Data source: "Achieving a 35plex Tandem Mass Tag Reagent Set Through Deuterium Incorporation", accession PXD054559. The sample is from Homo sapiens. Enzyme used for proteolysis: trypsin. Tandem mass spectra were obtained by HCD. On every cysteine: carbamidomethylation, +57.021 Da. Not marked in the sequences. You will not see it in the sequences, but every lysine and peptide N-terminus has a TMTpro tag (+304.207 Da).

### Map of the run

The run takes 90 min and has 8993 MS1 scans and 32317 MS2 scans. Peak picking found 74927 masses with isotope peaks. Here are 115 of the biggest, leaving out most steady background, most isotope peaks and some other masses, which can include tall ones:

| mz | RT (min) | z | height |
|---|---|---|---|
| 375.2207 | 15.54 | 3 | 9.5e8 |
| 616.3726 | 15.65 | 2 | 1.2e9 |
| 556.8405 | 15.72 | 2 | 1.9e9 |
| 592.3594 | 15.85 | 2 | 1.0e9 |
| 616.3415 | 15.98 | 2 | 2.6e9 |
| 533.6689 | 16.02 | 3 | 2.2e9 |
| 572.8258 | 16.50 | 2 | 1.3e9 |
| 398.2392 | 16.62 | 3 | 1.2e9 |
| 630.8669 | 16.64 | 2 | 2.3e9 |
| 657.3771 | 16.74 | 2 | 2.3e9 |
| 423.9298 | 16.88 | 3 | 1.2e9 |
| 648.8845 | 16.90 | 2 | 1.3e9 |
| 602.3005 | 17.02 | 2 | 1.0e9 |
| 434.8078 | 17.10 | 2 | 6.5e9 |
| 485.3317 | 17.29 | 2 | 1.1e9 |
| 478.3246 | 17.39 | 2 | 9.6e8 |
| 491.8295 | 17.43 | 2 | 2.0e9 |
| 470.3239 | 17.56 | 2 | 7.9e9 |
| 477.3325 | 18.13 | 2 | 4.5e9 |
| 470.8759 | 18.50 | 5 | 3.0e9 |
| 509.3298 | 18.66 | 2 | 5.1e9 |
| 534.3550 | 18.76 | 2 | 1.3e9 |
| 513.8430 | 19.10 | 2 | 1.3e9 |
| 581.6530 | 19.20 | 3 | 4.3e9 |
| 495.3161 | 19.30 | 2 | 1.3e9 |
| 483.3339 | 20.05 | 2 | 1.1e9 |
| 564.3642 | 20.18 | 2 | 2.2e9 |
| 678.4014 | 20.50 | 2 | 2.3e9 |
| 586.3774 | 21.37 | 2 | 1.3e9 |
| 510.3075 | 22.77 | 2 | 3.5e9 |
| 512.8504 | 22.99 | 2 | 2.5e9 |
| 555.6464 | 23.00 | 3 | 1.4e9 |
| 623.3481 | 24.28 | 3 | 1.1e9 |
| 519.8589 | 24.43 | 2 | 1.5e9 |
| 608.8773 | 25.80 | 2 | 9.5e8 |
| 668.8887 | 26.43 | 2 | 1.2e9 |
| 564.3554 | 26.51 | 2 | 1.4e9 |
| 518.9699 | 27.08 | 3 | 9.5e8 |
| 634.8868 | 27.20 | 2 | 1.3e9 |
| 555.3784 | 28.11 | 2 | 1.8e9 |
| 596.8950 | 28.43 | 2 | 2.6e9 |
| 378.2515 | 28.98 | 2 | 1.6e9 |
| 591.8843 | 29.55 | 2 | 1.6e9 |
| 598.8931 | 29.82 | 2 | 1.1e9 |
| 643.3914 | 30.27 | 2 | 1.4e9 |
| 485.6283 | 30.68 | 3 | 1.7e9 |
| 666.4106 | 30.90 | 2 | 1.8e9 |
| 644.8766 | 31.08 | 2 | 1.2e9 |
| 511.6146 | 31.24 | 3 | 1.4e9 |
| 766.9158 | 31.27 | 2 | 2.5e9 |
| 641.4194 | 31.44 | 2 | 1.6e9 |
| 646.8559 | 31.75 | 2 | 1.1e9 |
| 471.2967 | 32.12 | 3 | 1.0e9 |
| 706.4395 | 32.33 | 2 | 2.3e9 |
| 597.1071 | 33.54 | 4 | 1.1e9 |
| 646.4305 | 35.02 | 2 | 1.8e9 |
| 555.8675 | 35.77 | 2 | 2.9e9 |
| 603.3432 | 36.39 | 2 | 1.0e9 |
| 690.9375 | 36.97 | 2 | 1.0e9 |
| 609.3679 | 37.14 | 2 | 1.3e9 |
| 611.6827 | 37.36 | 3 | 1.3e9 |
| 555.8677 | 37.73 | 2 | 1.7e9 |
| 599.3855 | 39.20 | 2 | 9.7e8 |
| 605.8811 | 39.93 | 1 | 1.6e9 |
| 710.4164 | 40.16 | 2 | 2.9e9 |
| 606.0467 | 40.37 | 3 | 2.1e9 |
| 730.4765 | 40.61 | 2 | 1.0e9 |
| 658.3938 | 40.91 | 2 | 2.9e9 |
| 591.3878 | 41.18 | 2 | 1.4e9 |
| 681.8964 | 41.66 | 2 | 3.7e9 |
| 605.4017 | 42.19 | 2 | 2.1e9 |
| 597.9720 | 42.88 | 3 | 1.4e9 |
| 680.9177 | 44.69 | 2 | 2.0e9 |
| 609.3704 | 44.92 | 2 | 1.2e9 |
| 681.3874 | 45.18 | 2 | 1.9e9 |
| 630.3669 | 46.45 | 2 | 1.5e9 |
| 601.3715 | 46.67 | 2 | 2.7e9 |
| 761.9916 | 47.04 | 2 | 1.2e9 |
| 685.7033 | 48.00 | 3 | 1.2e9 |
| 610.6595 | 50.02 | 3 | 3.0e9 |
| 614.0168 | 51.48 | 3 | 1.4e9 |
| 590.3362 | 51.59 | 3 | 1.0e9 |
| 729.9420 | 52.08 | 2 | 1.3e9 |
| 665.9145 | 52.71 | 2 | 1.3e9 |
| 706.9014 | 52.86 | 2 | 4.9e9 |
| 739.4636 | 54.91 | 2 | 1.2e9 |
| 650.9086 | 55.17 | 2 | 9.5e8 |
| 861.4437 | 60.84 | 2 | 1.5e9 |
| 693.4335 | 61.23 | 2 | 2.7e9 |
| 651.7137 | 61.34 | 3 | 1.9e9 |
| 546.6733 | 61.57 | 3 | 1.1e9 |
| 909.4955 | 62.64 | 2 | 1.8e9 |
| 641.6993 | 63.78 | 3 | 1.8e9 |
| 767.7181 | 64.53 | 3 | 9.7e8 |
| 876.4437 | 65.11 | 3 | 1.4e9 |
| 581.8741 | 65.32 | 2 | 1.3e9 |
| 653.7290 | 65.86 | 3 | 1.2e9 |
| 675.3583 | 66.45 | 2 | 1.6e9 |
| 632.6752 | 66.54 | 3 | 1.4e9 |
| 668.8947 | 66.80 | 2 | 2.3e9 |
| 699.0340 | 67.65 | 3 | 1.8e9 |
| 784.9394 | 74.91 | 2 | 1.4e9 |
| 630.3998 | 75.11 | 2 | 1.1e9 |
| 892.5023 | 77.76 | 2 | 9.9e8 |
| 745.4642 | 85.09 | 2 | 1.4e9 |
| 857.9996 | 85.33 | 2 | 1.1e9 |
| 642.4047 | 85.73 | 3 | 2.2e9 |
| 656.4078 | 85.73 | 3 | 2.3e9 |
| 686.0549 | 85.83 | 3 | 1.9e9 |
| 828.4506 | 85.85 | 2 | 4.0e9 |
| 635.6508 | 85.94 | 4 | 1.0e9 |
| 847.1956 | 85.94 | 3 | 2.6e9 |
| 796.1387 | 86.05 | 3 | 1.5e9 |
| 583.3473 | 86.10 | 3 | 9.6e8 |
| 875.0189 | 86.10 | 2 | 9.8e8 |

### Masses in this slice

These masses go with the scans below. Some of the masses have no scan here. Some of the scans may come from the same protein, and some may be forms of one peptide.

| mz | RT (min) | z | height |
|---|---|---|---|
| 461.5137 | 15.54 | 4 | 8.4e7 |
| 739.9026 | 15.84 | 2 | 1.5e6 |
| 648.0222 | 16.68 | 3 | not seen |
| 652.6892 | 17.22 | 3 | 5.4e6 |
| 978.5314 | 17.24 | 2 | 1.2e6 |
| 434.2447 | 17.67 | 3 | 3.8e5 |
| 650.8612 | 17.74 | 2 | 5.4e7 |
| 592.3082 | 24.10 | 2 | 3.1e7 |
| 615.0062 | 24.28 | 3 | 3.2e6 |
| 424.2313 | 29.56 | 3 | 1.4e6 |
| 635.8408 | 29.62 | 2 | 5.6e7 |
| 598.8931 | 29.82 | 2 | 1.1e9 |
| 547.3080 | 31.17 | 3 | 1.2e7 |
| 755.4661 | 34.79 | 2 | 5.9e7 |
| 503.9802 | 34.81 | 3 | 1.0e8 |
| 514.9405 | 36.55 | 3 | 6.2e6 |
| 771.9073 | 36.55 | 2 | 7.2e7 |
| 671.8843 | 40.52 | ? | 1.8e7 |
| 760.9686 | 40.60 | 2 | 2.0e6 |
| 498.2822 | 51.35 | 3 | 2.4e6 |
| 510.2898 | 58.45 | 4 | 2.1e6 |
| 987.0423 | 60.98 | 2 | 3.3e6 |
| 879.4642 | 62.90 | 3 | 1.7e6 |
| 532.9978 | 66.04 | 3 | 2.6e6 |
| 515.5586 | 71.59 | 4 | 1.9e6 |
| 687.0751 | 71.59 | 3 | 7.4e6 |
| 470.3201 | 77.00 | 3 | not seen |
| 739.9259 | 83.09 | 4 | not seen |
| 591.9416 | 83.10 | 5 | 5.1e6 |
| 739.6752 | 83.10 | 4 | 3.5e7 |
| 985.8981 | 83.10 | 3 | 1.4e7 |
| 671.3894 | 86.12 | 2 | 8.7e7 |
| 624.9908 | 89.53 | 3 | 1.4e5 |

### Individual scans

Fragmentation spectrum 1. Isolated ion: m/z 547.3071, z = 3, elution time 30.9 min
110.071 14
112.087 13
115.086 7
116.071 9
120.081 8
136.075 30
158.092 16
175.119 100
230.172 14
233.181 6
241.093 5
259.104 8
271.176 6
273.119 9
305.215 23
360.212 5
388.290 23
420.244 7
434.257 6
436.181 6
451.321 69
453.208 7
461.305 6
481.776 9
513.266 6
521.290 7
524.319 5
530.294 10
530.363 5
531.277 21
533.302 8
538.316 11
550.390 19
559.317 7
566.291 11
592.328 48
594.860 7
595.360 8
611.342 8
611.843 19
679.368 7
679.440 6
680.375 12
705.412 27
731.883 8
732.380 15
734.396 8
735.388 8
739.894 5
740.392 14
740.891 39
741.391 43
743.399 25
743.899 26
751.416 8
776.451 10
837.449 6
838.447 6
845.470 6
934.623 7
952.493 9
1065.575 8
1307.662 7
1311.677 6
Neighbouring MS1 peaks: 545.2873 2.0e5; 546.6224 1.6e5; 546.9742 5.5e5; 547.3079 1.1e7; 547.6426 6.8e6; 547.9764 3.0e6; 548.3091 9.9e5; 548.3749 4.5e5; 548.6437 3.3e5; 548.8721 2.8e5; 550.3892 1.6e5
Identified fragments: {"immonium R-17": 112.087, "immonium Y": 136.075, "y1-17": 158.092, "y1": 175.119, "y2-17": 273.119, "intact tag": 305.215, "b1": 420.244, "y3-17": 436.181, "y3": 453.208, "b2-17": 559.317, "y4": 566.291, "y5": 679.368, "y7": 837.449}
Leading candidate: DRLNSAIIYDR
Probability: 0.99
From: Ribonucleoside-diphosphate reductase large subunit (RRM1, P23921)

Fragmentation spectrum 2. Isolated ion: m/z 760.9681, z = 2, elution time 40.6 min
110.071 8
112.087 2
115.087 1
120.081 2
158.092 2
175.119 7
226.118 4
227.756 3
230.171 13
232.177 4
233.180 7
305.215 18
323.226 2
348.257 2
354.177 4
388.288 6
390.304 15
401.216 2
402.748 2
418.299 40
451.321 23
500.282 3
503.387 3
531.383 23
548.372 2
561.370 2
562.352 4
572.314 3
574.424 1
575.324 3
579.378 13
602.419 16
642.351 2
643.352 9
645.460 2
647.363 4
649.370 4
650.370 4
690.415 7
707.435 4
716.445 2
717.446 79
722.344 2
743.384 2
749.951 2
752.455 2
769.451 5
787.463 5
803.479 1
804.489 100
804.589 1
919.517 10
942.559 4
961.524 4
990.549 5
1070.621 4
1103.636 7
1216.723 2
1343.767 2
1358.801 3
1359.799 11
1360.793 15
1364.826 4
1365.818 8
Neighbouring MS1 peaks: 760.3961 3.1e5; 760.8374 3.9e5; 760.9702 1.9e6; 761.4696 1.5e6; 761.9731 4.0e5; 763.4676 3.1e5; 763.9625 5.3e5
Identified fragments: {"int. PQ": 226.118, "intact tag": 305.215, "int. PQQ": 354.177, "a1": 390.304, "y4^2+": 402.748, "b1": 418.299, "y1": 451.321, "a2": 503.387, "b2": 531.383, "y2-18": 561.370, "y2-17": 562.352, "a3": 574.424, "y2": 579.378, "b3": 602.419, "y3-17": 690.415, "y3": 707.435, "b4": 717.446, "prec-17^2+": 752.455, "y4-17": 787.463, "y4": 804.489, "y5": 919.517, "b6": 942.559, "y6": 990.549, "b7": 1070.621, "y7": 1103.636}
Leading candidate: LLADPQQK
Probability: 0.99
From: Nucleolar protein 11 (NOL11, Q9H8H0)

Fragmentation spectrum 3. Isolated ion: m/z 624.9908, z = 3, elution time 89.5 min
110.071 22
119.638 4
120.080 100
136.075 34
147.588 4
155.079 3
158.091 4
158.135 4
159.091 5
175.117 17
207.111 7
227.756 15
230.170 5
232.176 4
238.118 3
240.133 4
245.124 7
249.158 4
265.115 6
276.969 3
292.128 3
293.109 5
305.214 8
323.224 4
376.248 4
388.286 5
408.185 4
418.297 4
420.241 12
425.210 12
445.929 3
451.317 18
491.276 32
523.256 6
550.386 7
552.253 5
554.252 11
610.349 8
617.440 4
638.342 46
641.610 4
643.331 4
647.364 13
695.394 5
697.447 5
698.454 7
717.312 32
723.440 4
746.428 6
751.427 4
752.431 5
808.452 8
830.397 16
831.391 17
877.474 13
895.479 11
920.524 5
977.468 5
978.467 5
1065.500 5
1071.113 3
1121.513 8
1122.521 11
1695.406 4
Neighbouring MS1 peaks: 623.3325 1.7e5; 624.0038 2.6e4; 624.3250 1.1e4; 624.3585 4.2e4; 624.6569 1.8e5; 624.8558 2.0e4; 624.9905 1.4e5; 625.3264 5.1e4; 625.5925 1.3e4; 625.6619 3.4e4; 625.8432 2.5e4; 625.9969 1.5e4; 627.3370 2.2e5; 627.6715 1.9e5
Identified fragments: none made
Leading candidate: unknown

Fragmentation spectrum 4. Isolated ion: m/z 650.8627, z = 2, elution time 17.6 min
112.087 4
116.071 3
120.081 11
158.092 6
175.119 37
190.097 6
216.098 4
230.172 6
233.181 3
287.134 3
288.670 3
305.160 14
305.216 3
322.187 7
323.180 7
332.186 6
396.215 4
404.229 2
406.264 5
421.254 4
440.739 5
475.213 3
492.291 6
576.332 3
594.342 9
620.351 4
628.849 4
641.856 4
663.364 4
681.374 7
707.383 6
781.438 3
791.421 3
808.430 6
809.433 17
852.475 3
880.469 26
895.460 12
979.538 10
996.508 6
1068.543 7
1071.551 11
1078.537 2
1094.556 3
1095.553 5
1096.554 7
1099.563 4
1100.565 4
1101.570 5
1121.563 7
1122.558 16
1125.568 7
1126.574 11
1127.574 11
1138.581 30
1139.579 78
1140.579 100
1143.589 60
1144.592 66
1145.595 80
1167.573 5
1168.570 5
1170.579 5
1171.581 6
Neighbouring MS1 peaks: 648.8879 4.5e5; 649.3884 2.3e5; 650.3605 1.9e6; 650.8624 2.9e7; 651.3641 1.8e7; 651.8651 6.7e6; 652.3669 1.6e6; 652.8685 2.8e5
Identified fragments: {"immonium R-17": 112.087, "immonium F": 120.081, "y1-17": 158.092, "y1": 175.119, "int. SQA": 287.134, "y2-17": 305.160, "intact tag": 305.216, "y2": 322.187, "y3-17": 404.229, "b1": 406.264, "y3": 421.254, "y4": 492.291, "b3-18": 576.332, "b3": 594.342, "y5": 620.351, "prec-18^2+": 641.856, "b4-18": 663.364, "b4": 681.374, "y6": 707.383, "a5": 781.438, "b5-18": 791.421, "y7": 808.430, "b5": 809.433, "a6": 852.475, "b6": 880.469, "y8": 895.460, "b7": 979.538}
Leading candidate: TSTSQAVFR
Probability: 0.99
From: Aspartate--tRNA ligase, cytoplasmic (DARS1, P14868)

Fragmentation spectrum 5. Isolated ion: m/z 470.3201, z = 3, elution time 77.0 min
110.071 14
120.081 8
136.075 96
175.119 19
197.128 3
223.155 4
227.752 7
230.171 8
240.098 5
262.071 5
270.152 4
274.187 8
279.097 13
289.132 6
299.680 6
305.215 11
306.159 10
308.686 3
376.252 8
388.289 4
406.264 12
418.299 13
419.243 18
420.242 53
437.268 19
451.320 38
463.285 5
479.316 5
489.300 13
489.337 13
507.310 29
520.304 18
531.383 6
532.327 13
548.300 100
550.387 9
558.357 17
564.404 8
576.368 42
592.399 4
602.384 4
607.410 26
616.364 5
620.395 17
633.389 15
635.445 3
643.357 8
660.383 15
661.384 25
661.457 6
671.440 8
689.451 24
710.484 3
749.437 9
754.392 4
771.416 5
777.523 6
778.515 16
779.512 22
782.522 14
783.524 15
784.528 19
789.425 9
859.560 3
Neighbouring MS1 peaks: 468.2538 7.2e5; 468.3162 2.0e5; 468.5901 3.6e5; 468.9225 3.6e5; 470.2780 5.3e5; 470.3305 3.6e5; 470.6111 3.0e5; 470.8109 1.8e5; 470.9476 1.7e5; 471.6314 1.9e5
Identified fragments: {"intact tag": 305.215, "b1": 418.299, "y1": 451.320, "b2": 489.337, "y2": 550.387, "b3-18": 558.357, "b3": 576.368, "y3": 607.410, "a4": 661.457, "b4-18": 671.440, "b4": 689.451, "b5-18": 784.528, "b6": 859.560}
Leading candidate: LASIIGVK
Probability: 0.99
From: E3 ubiquitin-protein ligase MYCBP2 (MYCBP2, O75592)

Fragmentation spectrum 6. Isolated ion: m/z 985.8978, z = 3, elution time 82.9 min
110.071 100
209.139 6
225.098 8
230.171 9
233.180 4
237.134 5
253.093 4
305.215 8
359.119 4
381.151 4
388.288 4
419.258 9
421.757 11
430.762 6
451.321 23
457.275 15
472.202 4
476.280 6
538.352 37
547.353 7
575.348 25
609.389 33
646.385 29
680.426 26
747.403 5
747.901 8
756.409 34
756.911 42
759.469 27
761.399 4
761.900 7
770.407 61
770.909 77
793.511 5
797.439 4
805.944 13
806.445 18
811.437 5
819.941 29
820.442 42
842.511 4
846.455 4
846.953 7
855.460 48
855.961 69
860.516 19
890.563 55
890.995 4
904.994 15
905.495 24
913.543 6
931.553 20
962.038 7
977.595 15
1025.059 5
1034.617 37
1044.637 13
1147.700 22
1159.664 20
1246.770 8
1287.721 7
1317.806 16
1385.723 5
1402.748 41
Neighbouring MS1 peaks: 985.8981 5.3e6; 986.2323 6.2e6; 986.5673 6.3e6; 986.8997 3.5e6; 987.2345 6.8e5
Identified fragments: {"immonium H": 110.071, "int. HV-28": 209.139, "int. DH-28": 225.098, "int. HV": 237.134, "int. DH": 253.093, "intact tag": 305.215, "int. DQD": 359.119, "int. QDH": 381.151, "b1": 419.258, "y1": 451.321, "int. LDQD": 472.202, "b2": 476.280, "y2": 538.352, "a3": 547.353, "b3": 575.348, "y3": 609.389, "b4": 646.385, "y4": 680.426, "b5": 759.469, "b12-18^2+": 761.399, "b12-17^2+": 761.900, "b12^2+": 770.407, "b12^2+ M+1": 770.909, "y5": 793.511, "b13-17^2+": 811.437, "b13^2+": 819.941, "b13^2+ M+1": 820.442, "b6-18": 842.511, "b14-18^2+": 846.455, "b14-17^2+": 846.953, "b14^2+": 855.460, "b14^2+ M+1": 855.961, "b6": 860.516, "y6": 890.563, "b15^2+": 904.994, "b15^2+ M+1": 905.495, "b7-18": 913.543, "b7": 931.553, "y7": 977.595, "b18-17^2+": 1025.059, "y8": 1034.617, "b8": 1044.637, "y9": 1147.700, "b9": 1159.664, "y10": 1246.770, "b10": 1287.721, "y11": 1317.806, "b11-17": 1385.723, "b11": 1402.748}
Leading candidate: NGVALTALDQDHVAVLGSPLAASK
Probability: 0.99
From: Nucleolar protein 11 (NOL11, Q9H8H0)

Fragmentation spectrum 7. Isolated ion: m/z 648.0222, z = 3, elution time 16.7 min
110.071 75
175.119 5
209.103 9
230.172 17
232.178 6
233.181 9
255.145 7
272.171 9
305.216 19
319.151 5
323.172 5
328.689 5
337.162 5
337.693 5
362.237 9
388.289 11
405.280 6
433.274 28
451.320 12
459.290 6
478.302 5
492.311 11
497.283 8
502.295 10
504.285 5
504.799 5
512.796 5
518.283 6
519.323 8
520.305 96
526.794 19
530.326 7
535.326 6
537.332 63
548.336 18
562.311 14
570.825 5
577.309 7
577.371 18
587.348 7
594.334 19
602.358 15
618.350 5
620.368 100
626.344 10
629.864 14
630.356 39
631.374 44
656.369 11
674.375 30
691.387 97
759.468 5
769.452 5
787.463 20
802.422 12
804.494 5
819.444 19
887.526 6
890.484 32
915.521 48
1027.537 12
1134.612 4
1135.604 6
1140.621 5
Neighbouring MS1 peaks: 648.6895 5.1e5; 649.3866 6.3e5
Identified fragments: {"immonium H": 110.071, "y1": 175.119, "int. HA": 209.103, "y2-17": 255.145, "y2": 272.171, "intact tag": 305.216, "int. QPP": 323.172, "int. QHA": 337.162, "b2": 459.290, "y4": 497.283, "b8-17^2+": 518.283, "b8^2+": 526.794, "b3": 530.326, "b9^2+": 562.311, "y5-17": 577.309, "b4": 587.348, "y5": 594.334, "b10^2+": 626.344, "b5-18": 656.369, "b5": 674.375, "y6": 691.387, "a6": 759.468, "b6-18": 769.452, "b6": 787.463, "y7-17": 802.422, "y7": 819.444, "a7": 887.526, "y8": 890.484, "b7": 915.521, "y9": 1027.537}
Leading candidate: PGAGSLQHAQPPPQPR
Probability: 0.99
From: 3-phosphoinositide-dependent protein kinase 1 (PDPK1, O15530) (or a close relative)

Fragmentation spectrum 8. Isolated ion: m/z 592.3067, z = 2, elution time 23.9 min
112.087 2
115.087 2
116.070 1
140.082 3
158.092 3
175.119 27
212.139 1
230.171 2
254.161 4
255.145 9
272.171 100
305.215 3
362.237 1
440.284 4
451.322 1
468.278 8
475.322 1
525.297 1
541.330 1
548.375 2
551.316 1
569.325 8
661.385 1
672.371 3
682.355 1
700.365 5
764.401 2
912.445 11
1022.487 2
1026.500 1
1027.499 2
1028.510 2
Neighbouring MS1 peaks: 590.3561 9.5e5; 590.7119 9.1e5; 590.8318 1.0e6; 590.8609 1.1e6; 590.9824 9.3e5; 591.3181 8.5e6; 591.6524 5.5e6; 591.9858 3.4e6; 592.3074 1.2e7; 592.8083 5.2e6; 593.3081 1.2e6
Identified fragments: {"immonium R-17": 112.087, "y1-17": 158.092, "y1": 175.119, "y2-18": 254.161, "y2-17": 255.145, "y2": 272.171, "intact tag": 305.215, "a1": 440.284, "b1": 468.278, "a2": 541.330, "b2-18": 551.316, "b2": 569.325, "a3": 672.371, "b3-18": 682.355, "b3": 700.365, "b5": 912.445}
Leading candidate: YTMPDPR
Probability: 0.99
From: Aspartate--tRNA ligase, cytoplasmic (DARS1, P14868)

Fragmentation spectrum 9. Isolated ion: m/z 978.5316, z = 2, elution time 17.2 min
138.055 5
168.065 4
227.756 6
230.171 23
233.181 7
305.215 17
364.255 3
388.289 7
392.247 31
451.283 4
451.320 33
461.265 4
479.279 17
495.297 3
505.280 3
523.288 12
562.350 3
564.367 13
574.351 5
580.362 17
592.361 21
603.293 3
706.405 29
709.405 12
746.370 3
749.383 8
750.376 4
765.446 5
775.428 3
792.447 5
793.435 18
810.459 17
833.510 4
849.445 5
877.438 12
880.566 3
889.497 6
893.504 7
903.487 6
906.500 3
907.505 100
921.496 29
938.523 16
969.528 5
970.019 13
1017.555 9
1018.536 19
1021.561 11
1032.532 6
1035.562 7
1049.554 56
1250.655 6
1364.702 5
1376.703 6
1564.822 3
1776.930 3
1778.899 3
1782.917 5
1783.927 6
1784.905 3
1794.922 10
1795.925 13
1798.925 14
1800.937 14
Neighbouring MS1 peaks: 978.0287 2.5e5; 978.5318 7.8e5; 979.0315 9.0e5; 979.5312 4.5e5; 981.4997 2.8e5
Identified fragments: {"intact tag": 305.215, "a1": 364.255, "b1": 392.247, "a2": 451.283, "y1": 451.320, "b2-18": 461.265, "b2": 479.279, "y2-18": 562.350, "a3": 564.367, "b3-18": 574.351, "y2": 580.362, "b3": 592.361, "b4": 706.405, "y3": 709.405, "a5": 765.446, "b5-18": 775.428, "y4-18": 792.447, "b5": 793.435, "y4": 810.459, "y5-18": 889.497, "a6": 893.504, "b6-18": 903.487, "y5": 907.505, "b6": 921.496, "prec-18^2+": 969.528, "prec-17^2+": 970.019, "y6-18": 1017.555, "y6-17": 1018.536, "a7": 1021.561, "b7-17": 1032.532, "y6": 1035.562, "b7": 1049.554, "y8": 1250.655, "y9": 1364.702, "b10": 1376.703, "y11": 1564.822}
Leading candidate: SSLNSQQPTEEK
Probability: 0.99
From: E3 ubiquitin-protein ligase MYCBP2 (MYCBP2, O75592)

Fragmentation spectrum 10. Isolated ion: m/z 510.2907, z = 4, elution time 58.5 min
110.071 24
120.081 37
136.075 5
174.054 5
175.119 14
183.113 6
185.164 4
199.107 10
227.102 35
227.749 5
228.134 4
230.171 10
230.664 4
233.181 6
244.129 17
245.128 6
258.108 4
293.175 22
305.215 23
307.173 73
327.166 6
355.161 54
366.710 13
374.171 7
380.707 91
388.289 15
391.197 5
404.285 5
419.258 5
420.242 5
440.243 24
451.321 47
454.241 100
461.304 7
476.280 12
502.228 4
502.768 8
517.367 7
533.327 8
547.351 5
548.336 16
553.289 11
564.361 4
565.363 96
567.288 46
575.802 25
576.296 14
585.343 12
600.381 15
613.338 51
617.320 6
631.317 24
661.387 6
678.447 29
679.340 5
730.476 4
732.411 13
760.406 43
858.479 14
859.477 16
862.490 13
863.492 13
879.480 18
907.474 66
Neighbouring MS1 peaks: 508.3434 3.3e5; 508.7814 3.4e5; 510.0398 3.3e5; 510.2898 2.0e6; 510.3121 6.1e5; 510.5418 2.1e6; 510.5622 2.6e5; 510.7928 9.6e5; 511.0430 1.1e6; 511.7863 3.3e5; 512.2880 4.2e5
Identified fragments: {"immonium H": 110.071, "immonium F": 120.081, "int. PE-28": 199.107, "int. PE": 227.102, "int. QV": 228.134, "int. FP": 245.128, "int. EQ": 258.108, "intact tag": 305.215, "b3^2+": 307.173, "int. PEQ": 355.161, "int. FPE": 374.171, "b4^2+": 380.707, "b1": 419.258, "y1": 451.321, "b5^2+": 454.241, "b2": 476.280, "int. FPEQ": 502.228, "b6^2+": 502.768, "y2-18": 547.351, "y2-17": 548.336, "y2": 565.363, "b7^2+": 567.288, "a3": 585.343, "b3": 613.338, "b8^2+": 631.317, "y3": 678.447, "a4": 732.411, "b4": 760.406, "a5": 879.480, "b5": 907.474}
Leading candidate: NGHFFPEQVLNK
Probability: 0.99
From: Phosphoinositide 3-kinase regulatory subunit 4 (PIK3R4, Q99570)

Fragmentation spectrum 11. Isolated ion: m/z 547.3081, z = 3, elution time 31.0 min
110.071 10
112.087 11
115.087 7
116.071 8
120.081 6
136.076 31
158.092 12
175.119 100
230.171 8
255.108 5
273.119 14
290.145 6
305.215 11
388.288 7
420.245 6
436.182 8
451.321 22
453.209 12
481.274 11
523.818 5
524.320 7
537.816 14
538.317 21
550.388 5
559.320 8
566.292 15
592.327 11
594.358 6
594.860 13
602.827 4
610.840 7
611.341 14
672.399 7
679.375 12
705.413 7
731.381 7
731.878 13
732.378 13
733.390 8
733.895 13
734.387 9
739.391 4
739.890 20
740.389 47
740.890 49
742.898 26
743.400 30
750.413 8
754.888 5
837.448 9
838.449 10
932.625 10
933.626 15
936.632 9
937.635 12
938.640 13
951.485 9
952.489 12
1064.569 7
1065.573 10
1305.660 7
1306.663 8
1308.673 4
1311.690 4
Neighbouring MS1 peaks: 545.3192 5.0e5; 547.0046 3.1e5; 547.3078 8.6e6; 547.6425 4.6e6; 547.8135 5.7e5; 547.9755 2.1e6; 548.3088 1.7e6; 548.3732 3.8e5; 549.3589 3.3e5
The same precursor as scan 1 and at about the same time. Recurring here: scan 1's b1, y1, y3, y4, y5 and y7.
Identified fragments: {"immonium R-17": 112.087, "immonium Y": 136.076, "y1-17": 158.092, "y1": 175.119, "y2-17": 273.119, "y2": 290.145, "intact tag": 305.215, "b1": 420.245, "y3-17": 436.182, "y3": 453.209, "b6^2+": 481.274, "b7^2+": 537.816, "b2-17": 559.320, "y4": 566.292, "b8^2+": 594.358, "y10^2+": 610.840, "b3-17": 672.399, "y5": 679.375, "b10^2+": 733.390, "b10^2+ M+1": 733.895, "y6": 750.413, "y7": 837.448, "y7 M+1": 838.449, "y8": 951.485, "y9": 1064.569}
Leading candidate: DRLNSAIIYDR
Probability: 0.99
From: Ribonucleoside-diphosphate reductase large subunit (RRM1, P23921)

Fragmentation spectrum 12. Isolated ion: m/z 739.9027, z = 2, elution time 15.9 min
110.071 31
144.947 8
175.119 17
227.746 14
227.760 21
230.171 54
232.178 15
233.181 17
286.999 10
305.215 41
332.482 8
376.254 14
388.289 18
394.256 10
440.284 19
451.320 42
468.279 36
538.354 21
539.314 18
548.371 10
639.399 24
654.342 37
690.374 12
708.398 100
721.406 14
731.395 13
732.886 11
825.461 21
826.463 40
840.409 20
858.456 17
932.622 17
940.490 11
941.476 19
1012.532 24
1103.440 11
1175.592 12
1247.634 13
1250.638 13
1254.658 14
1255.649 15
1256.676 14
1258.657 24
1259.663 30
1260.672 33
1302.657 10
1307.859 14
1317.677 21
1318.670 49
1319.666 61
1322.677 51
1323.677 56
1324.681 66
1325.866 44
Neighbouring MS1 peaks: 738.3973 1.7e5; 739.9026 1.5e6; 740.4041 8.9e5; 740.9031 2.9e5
Identified fragments: none made
Leading candidate: no confident match

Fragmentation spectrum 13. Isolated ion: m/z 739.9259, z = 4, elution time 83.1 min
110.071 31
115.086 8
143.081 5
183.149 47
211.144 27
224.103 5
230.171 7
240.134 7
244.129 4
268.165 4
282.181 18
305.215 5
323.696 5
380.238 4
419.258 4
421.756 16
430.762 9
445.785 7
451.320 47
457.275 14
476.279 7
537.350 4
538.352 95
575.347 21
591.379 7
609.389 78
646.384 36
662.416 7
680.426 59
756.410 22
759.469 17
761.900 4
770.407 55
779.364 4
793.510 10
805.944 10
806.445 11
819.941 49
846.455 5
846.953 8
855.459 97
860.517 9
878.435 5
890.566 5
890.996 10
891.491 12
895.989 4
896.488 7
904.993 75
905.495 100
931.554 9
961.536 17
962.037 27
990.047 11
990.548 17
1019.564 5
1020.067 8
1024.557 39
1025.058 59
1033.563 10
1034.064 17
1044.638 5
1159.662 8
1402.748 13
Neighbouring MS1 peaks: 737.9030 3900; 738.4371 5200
Identified fragments: {"immonium H": 110.071, "int. AA-28": 115.086, "int. AA": 143.081, "int. PL-28": 183.149, "int. PL": 211.144, "int. PLA": 282.181, "intact tag": 305.215, "b1": 419.258, "y6^2+": 445.785, "y1": 451.320, "b2": 476.279, "y2": 538.352, "b3": 575.347, "y3-18": 591.379, "y3": 609.389, "b4": 646.384, "y4-18": 662.416, "y4": 680.426, "b5": 759.469, "b12-17^2+": 761.900, "b12^2+": 770.407, "y5": 793.510, "b13^2+": 819.941, "b14-18^2+": 846.455, "b14-17^2+": 846.953, "b14^2+": 855.459, "b6": 860.517, "y6": 890.566, "b15-18^2+": 895.989, "b15-17^2+": 896.488, "b15^2+": 904.993, "b15^2+ M+1": 905.495, "b7": 931.554, "b16^2+": 961.536, "b16^2+ M+1": 962.037, "b17^2+": 990.047, "b17^2+ M+1": 990.548, "b18-18^2+": 1024.557, "b18-17^2+": 1025.058, "b18^2+": 1033.563, "b18^2+ M+1": 1034.064, "b8": 1044.638, "b9": 1159.662, "b11": 1402.748}
Leading candidate: NGVALTALDQDHVAVLGSPLAASK via the M+1 peak
Probability: 0.99
From: Nucleolar protein 11 (NOL11, Q9H8H0)

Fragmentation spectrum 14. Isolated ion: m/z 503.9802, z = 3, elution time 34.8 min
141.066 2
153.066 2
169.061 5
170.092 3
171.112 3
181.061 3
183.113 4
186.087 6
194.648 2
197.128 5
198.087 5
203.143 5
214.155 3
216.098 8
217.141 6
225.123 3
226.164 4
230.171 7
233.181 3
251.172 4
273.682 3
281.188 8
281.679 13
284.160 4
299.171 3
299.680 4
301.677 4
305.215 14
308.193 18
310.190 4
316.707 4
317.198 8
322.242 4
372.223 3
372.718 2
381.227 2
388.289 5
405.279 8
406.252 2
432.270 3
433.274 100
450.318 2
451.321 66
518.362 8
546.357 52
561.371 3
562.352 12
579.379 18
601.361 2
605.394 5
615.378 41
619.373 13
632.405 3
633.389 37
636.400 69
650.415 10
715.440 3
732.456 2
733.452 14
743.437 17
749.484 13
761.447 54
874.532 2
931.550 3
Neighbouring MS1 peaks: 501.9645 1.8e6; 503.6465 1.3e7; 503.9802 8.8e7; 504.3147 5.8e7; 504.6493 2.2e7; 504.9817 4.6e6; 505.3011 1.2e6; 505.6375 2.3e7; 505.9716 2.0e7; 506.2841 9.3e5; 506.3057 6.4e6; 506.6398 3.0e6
Identified fragments: {"int. LG": 171.112, "int. GQ": 186.087, "int. SQ-18": 198.087, "int. SQ": 216.098, "y1^2+": 226.164, "y2-17^2+": 281.679, "int. QLG": 299.171, "intact tag": 305.215, "y3-17^2+": 310.190, "a1": 405.279, "b1": 433.274, "y1": 451.321, "a2": 518.362, "b2": 546.357, "y2-18": 561.371, "y2-17": 562.352, "y2": 579.379, "a3": 605.394, "b3-18": 615.378, "y3-17": 619.373, "b3": 633.389, "y3": 636.400, "y4-17": 732.456, "a4": 733.452, "b4-18": 743.437, "y4": 749.484, "b4": 761.447, "b5": 874.532, "b6": 931.550}
Leading candidate: QLSQLGQK
Probability: 0.99
From: Sec1 family domain-containing protein 1 (SCFD1, Q8WVM8)

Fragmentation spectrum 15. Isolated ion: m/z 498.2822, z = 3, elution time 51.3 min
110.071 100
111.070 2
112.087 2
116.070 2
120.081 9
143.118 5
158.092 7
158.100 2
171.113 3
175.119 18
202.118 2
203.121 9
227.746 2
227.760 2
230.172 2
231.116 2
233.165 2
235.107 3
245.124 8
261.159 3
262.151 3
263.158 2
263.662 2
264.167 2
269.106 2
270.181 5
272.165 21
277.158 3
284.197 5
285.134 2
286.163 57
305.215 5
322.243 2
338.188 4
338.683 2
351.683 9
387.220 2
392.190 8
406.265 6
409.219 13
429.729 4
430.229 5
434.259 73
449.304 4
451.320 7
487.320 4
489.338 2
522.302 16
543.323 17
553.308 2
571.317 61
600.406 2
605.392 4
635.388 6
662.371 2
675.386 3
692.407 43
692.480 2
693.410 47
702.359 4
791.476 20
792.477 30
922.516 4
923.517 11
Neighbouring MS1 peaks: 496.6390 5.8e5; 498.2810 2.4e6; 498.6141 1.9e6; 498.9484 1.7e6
Identified fragments: {"immonium H": 110.071, "immonium R-17": 112.087, "immonium F": 120.081, "int. GI-28": 143.118, "y1-17": 158.092, "int. GI": 171.113, "y1": 175.119, "int. MV-28": 203.121, "int. MV": 231.116, "int. IF-28": 233.165, "int. FS": 235.107, "y2-17": 245.124, "int. IF": 261.159, "y2": 262.151, "int. HM": 269.106, "int. VGI": 270.181, "b2-18^2+": 277.158, "int. GII": 284.197, "b2^2+": 286.163, "intact tag": 305.215, "b3^2+": 351.683, "y3-17": 392.190, "a1": 406.265, "y3": 409.219, "b5^2+": 429.729, "b5^2+ M+1": 430.229, "b1": 434.259, "y4": 522.302, "a2": 543.323, "b2-18": 553.308, "b2": 571.317, "y5": 635.388, "y6-17": 675.386, "y6": 692.407, "b3": 702.359, "y7": 791.476, "y8": 922.516}
Leading candidate: EHMVGIIFSR
Probability: 0.99
From: E3 ubiquitin-protein ligase MYCBP2 (MYCBP2, O75592)

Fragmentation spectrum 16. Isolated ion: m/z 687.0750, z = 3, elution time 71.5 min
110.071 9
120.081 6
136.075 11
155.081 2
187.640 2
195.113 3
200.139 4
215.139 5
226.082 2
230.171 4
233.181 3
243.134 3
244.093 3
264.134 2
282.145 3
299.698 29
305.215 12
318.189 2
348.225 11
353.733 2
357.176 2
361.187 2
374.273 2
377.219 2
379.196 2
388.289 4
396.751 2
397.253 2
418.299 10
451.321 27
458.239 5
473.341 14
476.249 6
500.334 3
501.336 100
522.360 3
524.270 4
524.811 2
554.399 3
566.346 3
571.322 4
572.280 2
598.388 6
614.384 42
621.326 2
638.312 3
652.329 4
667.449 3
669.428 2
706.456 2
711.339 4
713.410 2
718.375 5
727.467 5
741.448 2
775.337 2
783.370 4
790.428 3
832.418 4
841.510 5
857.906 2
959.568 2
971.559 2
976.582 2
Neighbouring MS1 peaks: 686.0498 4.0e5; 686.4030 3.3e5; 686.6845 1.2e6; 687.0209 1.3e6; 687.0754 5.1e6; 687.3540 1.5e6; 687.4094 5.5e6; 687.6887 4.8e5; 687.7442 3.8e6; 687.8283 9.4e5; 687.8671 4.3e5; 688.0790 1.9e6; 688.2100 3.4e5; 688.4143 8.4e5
Identified fragments: {"immonium Y": 136.075, "int. PP": 195.113, "int. LE-28": 215.139, "int. EN-18": 226.082, "int. LE": 243.134, "int. EN": 244.093, "int. PPS-18": 264.134, "int. PPS": 282.145, "intact tag": 305.215, "int. LEN": 357.176, "a1": 374.273, "int. PPPS": 379.196, "y1": 451.321, "a2": 473.341, "int. PPPPS": 476.249, "b2": 501.336, "int. PPSLE": 524.270, "b3": 598.388, "y2": 614.384, "int. PPPSLE": 621.326, "int. PPSLEN": 638.312, "y3": 727.467, "y4": 841.510, "b7": 976.582}
Leading candidate: PVPPPPSLENIYK
Probability: 0.99
From: Uracil-DNA glycosylase (UNG, P13051)

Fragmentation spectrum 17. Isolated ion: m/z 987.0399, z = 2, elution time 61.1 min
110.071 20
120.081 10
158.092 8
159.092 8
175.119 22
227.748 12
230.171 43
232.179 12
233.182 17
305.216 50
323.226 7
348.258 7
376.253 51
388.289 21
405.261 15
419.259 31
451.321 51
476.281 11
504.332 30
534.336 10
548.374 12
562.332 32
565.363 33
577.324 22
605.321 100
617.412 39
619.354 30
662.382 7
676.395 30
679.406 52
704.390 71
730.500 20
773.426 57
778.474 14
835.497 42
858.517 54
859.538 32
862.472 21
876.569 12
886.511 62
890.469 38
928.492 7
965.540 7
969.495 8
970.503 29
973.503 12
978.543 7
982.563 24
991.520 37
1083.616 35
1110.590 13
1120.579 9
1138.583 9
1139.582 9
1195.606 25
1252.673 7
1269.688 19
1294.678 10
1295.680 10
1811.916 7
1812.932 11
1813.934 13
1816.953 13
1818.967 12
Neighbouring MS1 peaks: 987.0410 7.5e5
Identified fragments: {"immonium F": 120.081, "immonium W": 159.092, "intact tag": 305.216, "b1": 419.259, "y1": 451.321, "b2": 476.281, "y2": 565.363, "a3": 577.324, "b3": 605.321, "y3-17": 662.382, "a4": 676.395, "y3": 679.406, "b4": 704.390, "y4": 778.474, "y5": 835.497, "a5": 862.472, "b5": 890.469, "y6-17": 965.540, "b6-18": 973.503, "y6": 982.563, "b6": 991.520, "y7": 1083.616, "a7": 1110.590, "b7-18": 1120.579, "b7": 1138.583, "b7 M+1": 1139.582, "b8": 1195.606, "y8-17": 1252.673, "y8": 1269.688, "b9": 1294.678, "b9 M+1": 1295.680}
Leading candidate: NGEVWTFGVNNK
Probability: 0.99
From: E3 ubiquitin-protein ligase MYCBP2 (MYCBP2, O75592)

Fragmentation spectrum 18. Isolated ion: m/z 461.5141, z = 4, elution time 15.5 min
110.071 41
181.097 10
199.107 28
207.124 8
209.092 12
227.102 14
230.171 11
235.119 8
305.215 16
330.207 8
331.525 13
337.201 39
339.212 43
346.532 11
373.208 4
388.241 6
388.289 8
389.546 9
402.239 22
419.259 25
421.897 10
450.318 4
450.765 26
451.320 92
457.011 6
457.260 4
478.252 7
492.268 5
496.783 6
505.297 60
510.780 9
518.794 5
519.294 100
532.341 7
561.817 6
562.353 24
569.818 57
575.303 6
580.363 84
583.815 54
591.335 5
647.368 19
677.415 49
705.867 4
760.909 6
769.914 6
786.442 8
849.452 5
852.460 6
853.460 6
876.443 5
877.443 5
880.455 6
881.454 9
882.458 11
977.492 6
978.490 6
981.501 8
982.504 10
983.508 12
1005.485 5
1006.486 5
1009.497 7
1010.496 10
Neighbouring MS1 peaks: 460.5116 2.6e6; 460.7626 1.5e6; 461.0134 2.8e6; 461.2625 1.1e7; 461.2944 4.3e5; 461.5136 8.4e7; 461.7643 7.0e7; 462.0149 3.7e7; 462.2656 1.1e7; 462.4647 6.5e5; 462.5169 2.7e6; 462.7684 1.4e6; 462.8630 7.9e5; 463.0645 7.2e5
Identified fragments: {"immonium H": 110.071, "int. EP-28": 199.107, "int. PH-28": 207.124, "int. EP-18": 209.092, "int. EP": 227.102, "int. PH": 235.119, "intact tag": 305.215, "y3-18^2+": 330.207, "y3^2+": 339.212, "b6^3+": 346.532, "b7^3+": 389.546, "b4^2+": 402.239, "b1": 419.259, "b8^3+": 421.897, "b5^2+": 450.765, "y1": 451.320, "prec-18^4+": 457.011, "prec-17^4+": 457.260, "b6-17^2+": 510.780, "b6^2+": 519.294, "b2": 532.341, "y2-18": 562.353, "b7-17^2+": 575.303, "y2": 580.363, "b7^2+": 583.815, "b3": 647.368, "y3": 677.415, "b4-17": 786.442}
Leading candidate: NLDRPHEPEK
Probability: 0.99
From: Actin-binding protein WASF1 (WASF1, Q92558)

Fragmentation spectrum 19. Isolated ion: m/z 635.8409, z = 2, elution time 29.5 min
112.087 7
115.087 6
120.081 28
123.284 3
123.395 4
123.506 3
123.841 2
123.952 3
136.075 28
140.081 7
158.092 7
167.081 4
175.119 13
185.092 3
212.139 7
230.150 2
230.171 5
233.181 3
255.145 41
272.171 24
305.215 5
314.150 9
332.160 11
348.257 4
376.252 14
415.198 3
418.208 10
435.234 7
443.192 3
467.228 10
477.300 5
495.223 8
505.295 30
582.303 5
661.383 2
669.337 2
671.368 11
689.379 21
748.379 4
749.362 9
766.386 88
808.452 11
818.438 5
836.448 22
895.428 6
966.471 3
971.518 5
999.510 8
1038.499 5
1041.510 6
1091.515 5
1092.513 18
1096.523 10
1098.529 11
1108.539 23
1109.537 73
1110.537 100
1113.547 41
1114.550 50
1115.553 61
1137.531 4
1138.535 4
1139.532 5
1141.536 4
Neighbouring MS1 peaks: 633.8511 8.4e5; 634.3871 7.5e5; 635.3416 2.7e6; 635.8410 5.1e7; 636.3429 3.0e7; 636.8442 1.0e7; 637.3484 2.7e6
Identified fragments: {"immonium R-17": 112.087, "immonium F": 120.081, "immonium Y": 136.075, "y1-17": 158.092, "int. PS-18": 167.081, "y1": 175.119, "int. PS": 185.092, "y2-17": 255.145, "y2": 272.171, "intact tag": 305.215, "int. PSF-18": 314.150, "int. PSF": 332.160, "a1": 348.257, "b1": 376.252, "y3-17": 418.208, "y3": 435.234, "a2": 477.300, "int. PSFY": 495.223, "b2": 505.295, "y4": 582.303, "a4": 661.383, "y5": 669.337, "b4-18": 671.368, "b4": 689.379, "y6-18": 748.379, "y6-17": 749.362, "y6": 766.386, "a5": 808.452, "b5-18": 818.438, "b5": 836.448, "y7": 895.428, "a6": 971.518, "b6": 999.510}
Leading candidate: AEPSFYPR
Probability: 0.99
From: Nucleolar protein 11 (NOL11, Q9H8H0)

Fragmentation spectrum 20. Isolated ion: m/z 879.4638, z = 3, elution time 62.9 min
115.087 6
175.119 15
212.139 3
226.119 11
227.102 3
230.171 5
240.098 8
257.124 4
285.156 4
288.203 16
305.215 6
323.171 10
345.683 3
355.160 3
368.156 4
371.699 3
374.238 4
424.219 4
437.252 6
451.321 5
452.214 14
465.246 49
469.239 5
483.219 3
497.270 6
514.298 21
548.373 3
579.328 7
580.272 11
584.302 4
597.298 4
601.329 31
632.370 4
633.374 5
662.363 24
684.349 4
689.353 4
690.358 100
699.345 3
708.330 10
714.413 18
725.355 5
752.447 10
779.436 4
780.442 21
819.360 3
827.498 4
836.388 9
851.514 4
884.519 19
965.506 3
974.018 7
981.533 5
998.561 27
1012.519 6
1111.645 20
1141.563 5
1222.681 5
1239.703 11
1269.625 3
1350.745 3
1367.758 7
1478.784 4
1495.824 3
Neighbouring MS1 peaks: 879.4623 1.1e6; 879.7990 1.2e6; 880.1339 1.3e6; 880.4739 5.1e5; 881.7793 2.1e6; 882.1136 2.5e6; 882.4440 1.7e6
Identified fragments: {"y1": 175.119, "int. PQ": 226.119, "int. PE": 227.102, "int. QQ": 257.124, "int. LNG": 285.156, "y2": 288.203, "intact tag": 305.215, "int. PQP": 323.171, "int. PQE": 355.160, "a1": 437.252, "int. PPQE": 452.214, "b1": 465.246, "int. PQEQ": 483.219, "y4-17": 497.270, "y4": 514.298, "int. PPQEQ": 580.272, "y5-17": 584.302, "y5": 601.329, "a3": 662.363, "b3": 690.358, "int. PPQEQQ": 708.330, "y6": 714.413, "y7": 827.498, "y8": 884.519, "y17-17^2+": 965.506, "y17^2+": 974.018, "y9-17": 981.533, "y9": 998.561, "b6": 1012.519, "y10": 1111.645, "b7": 1141.563, "y11-17": 1222.681, "y11": 1239.703, "b8": 1269.625, "y12-17": 1350.745, "y12": 1367.758, "y13-17": 1478.784, "y13": 1495.824}
Leading candidate: CPQPPQEQQQLNGLISPELR
Probability: 0.99
From: N-alpha-acetyltransferase 30 (NAA30, Q147X3)

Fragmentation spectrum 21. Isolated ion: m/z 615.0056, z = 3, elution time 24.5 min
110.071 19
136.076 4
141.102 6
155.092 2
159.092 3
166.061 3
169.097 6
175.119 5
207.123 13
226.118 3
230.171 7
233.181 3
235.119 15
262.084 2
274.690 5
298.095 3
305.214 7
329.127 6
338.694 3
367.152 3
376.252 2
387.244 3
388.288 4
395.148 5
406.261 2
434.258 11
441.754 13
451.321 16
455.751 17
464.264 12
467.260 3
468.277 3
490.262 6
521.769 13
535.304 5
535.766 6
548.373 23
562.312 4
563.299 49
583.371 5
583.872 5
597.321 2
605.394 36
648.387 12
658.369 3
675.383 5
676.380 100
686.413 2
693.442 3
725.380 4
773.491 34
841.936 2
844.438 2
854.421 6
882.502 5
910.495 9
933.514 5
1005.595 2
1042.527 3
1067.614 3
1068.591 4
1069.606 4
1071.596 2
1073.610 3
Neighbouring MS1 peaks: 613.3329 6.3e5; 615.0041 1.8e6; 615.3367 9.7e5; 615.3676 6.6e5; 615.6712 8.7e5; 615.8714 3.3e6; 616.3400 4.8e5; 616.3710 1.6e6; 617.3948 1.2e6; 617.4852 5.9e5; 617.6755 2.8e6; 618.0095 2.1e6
Identified fragments: {"immonium H": 110.071, "int. PA-28": 141.102, "int. PA": 169.097, "int. PH-28": 207.123, "int. PAG": 226.118, "int. PH": 235.119, "y2^2+": 274.690, "int. HC": 298.095, "intact tag": 305.214, "int. CPA": 329.127, "y5^2+": 387.244, "int. PHC": 395.148, "a1": 406.261, "b1": 434.258, "y1": 451.321, "b5^2+": 455.751, "y6^2+": 467.260, "a2": 535.304, "b6^2+": 535.766, "y2": 548.373, "b2": 563.299, "y3": 605.394, "a3": 648.387, "b3-18": 658.369, "b3": 676.380, "y5": 773.491, "a5": 882.502, "b5": 910.495, "y6": 933.514}
Leading candidate: EELPHCPAGPK
Probability: 0.99
From: E3 ubiquitin-protein ligase MYCBP2 (MYCBP2, O75592)

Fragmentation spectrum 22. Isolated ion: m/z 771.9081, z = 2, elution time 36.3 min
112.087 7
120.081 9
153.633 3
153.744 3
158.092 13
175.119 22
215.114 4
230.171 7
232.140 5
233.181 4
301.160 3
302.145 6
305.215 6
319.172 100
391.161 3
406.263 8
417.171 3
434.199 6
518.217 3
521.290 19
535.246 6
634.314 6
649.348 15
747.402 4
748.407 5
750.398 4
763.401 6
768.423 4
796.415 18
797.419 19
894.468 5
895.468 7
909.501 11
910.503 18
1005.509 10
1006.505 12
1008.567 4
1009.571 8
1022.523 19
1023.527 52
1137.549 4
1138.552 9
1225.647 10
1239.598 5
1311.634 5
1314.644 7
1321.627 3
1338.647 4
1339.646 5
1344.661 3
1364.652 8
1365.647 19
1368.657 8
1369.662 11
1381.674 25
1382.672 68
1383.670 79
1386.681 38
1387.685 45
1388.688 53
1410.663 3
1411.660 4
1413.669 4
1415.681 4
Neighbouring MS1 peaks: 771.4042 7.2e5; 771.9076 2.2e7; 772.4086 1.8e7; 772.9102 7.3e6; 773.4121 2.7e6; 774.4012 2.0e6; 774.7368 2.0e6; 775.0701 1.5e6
Identified fragments: {"immonium R-17": 112.087, "immonium F": 120.081, "y1-17": 158.092, "y1": 175.119, "y2-17": 215.114, "y2": 232.140, "y3-18": 301.160, "y3-17": 302.145, "intact tag": 305.215, "y3": 319.172, "int. DQF": 391.161, "b1": 406.263, "y4-17": 417.171, "y4": 434.199, "y5-17": 518.217, "b2": 521.290, "y5": 535.246, "y6": 634.314, "b3": 649.348, "y7": 747.402, "prec-17^2+": 763.401, "a4": 768.423, "b4": 796.415, "y8": 894.468, "b5": 909.501, "y9-17": 1005.509, "y9-17 M+1": 1006.505, "b6": 1008.567, "y9": 1022.523, "y10": 1137.549}
Leading candidate: TDQFLVTDSGR
Probability: 0.99
From: Nucleolar protein 11 (NOL11, Q9H8H0)

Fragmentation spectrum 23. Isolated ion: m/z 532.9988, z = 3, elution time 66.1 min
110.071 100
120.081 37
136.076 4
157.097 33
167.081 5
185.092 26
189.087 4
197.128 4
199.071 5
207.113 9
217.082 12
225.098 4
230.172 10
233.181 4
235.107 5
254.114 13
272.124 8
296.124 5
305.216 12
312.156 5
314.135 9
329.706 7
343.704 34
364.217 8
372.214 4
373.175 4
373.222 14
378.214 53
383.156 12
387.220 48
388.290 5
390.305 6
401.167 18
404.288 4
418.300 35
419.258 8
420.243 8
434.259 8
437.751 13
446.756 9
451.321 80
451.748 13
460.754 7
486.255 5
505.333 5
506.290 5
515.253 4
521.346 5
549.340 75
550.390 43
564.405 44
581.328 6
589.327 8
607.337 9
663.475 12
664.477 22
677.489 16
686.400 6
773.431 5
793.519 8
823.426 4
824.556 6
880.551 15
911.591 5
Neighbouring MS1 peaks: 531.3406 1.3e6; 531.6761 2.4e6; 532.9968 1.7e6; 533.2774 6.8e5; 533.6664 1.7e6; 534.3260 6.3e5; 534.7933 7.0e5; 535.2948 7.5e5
Identified fragments: {"immonium H": 110.071, "immonium F": 120.081, "int. SF-28": 207.113, "int. HS": 225.098, "int. SF": 235.107, "intact tag": 305.216, "b3^2+": 343.704, "b4-18^2+": 378.214, "b4^2+": 387.220, "a1": 390.305, "b1": 418.300, "y1": 451.321, "b5-18^2+": 451.748, "b5^2+": 460.754, "a2": 521.346, "b2": 549.340, "y2": 564.405, "y3": 677.489, "b3": 686.400, "b4": 773.431, "y4": 824.556, "y5": 911.591}
Leading candidate: LMHSFILK
Probability: 0.99
From: Dynein light chain roadblock-type 1 (DYNLRB1, Q9NP97)

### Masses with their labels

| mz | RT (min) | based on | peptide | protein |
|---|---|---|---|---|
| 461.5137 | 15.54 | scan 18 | NLDRPHEPEK | WASF1 |
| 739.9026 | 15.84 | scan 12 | unlabelled | - |
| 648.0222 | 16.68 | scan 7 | PGAGSLQHAQPPPQPR | PDPK1 (or a close relative) |
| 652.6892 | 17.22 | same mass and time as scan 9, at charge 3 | SSLNSQQPTEEK | MYCBP2 |
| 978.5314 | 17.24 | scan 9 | SSLNSQQPTEEK | MYCBP2 |
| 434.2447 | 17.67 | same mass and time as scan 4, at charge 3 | TSTSQAVFR | DARS1 |
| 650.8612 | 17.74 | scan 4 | TSTSQAVFR | DARS1 |
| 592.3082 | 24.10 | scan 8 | YTMPDPR | DARS1 |
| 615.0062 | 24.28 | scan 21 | EELPHCPAGPK | MYCBP2 |
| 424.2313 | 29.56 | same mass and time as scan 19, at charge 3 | AEPSFYPR | NOL11 |
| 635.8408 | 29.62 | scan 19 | AEPSFYPR | NOL11 |
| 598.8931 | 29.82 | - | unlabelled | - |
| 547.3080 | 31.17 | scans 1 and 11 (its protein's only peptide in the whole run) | DRLNSAIIYDR | RRM1 (rests on one peptide) |
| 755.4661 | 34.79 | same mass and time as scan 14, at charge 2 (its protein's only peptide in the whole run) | QLSQLGQK | SCFD1 (rests on one peptide) |
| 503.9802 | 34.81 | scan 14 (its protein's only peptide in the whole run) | QLSQLGQK | SCFD1 (rests on one peptide) |
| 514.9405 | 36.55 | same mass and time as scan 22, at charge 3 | TDQFLVTDSGR | NOL11 |
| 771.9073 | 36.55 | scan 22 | TDQFLVTDSGR | NOL11 |
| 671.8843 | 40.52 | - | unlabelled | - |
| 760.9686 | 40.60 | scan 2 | LLADPQQK | NOL11 |
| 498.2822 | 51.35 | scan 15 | EHMVGIIFSR | MYCBP2 |
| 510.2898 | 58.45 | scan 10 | NGHFFPEQVLNK | PIK3R4 |
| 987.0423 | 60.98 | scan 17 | NGEVWTFGVNNK | MYCBP2 |
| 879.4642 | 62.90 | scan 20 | CPQPPQEQQQLNGLISPELR | NAA30 |
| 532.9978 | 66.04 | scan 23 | LMHSFILK | DYNLRB1 |
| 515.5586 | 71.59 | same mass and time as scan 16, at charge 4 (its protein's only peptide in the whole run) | PVPPPPSLENIYK | UNG (rests on one peptide) |
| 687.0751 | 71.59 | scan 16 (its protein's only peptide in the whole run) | PVPPPPSLENIYK | UNG (rests on one peptide) |
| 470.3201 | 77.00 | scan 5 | LASIIGVK | MYCBP2 |
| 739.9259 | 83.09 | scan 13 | NGVALTALDQDHVAVLGSPLAASK via the M+1 peak | NOL11 |
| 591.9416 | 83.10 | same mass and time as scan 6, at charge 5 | NGVALTALDQDHVAVLGSPLAASK | NOL11 |
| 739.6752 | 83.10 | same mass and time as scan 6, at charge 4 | NGVALTALDQDHVAVLGSPLAASK | NOL11 |
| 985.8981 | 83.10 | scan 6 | NGVALTALDQDHVAVLGSPLAASK | NOL11 |
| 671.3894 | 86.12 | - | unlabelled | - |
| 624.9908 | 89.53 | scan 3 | unlabelled | - |

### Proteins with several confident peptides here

- Scans 2, 6, 13, 19 and 22: 4 peptides of Nucleolar protein 11 (NOL11, Q9H8H0). These scans cover residues 31-41, 135-142, 261-284 and 446-453 of its 719 residues.
- Scans 4 and 8: 2 peptides of Aspartate--tRNA ligase, cytoplasmic (DARS1, P14868). These scans cover residues 189-197 and 402-408 of its 501 residues.
- Scans 5, 9, 15, 17 and 21: 5 peptides of E3 ubiquitin-protein ligase MYCBP2 (MYCBP2, O75592). These scans cover residues 699-710, 3070-3081, 3950-3959, 4074-4081 and 4633-4643 of its 4678 residues.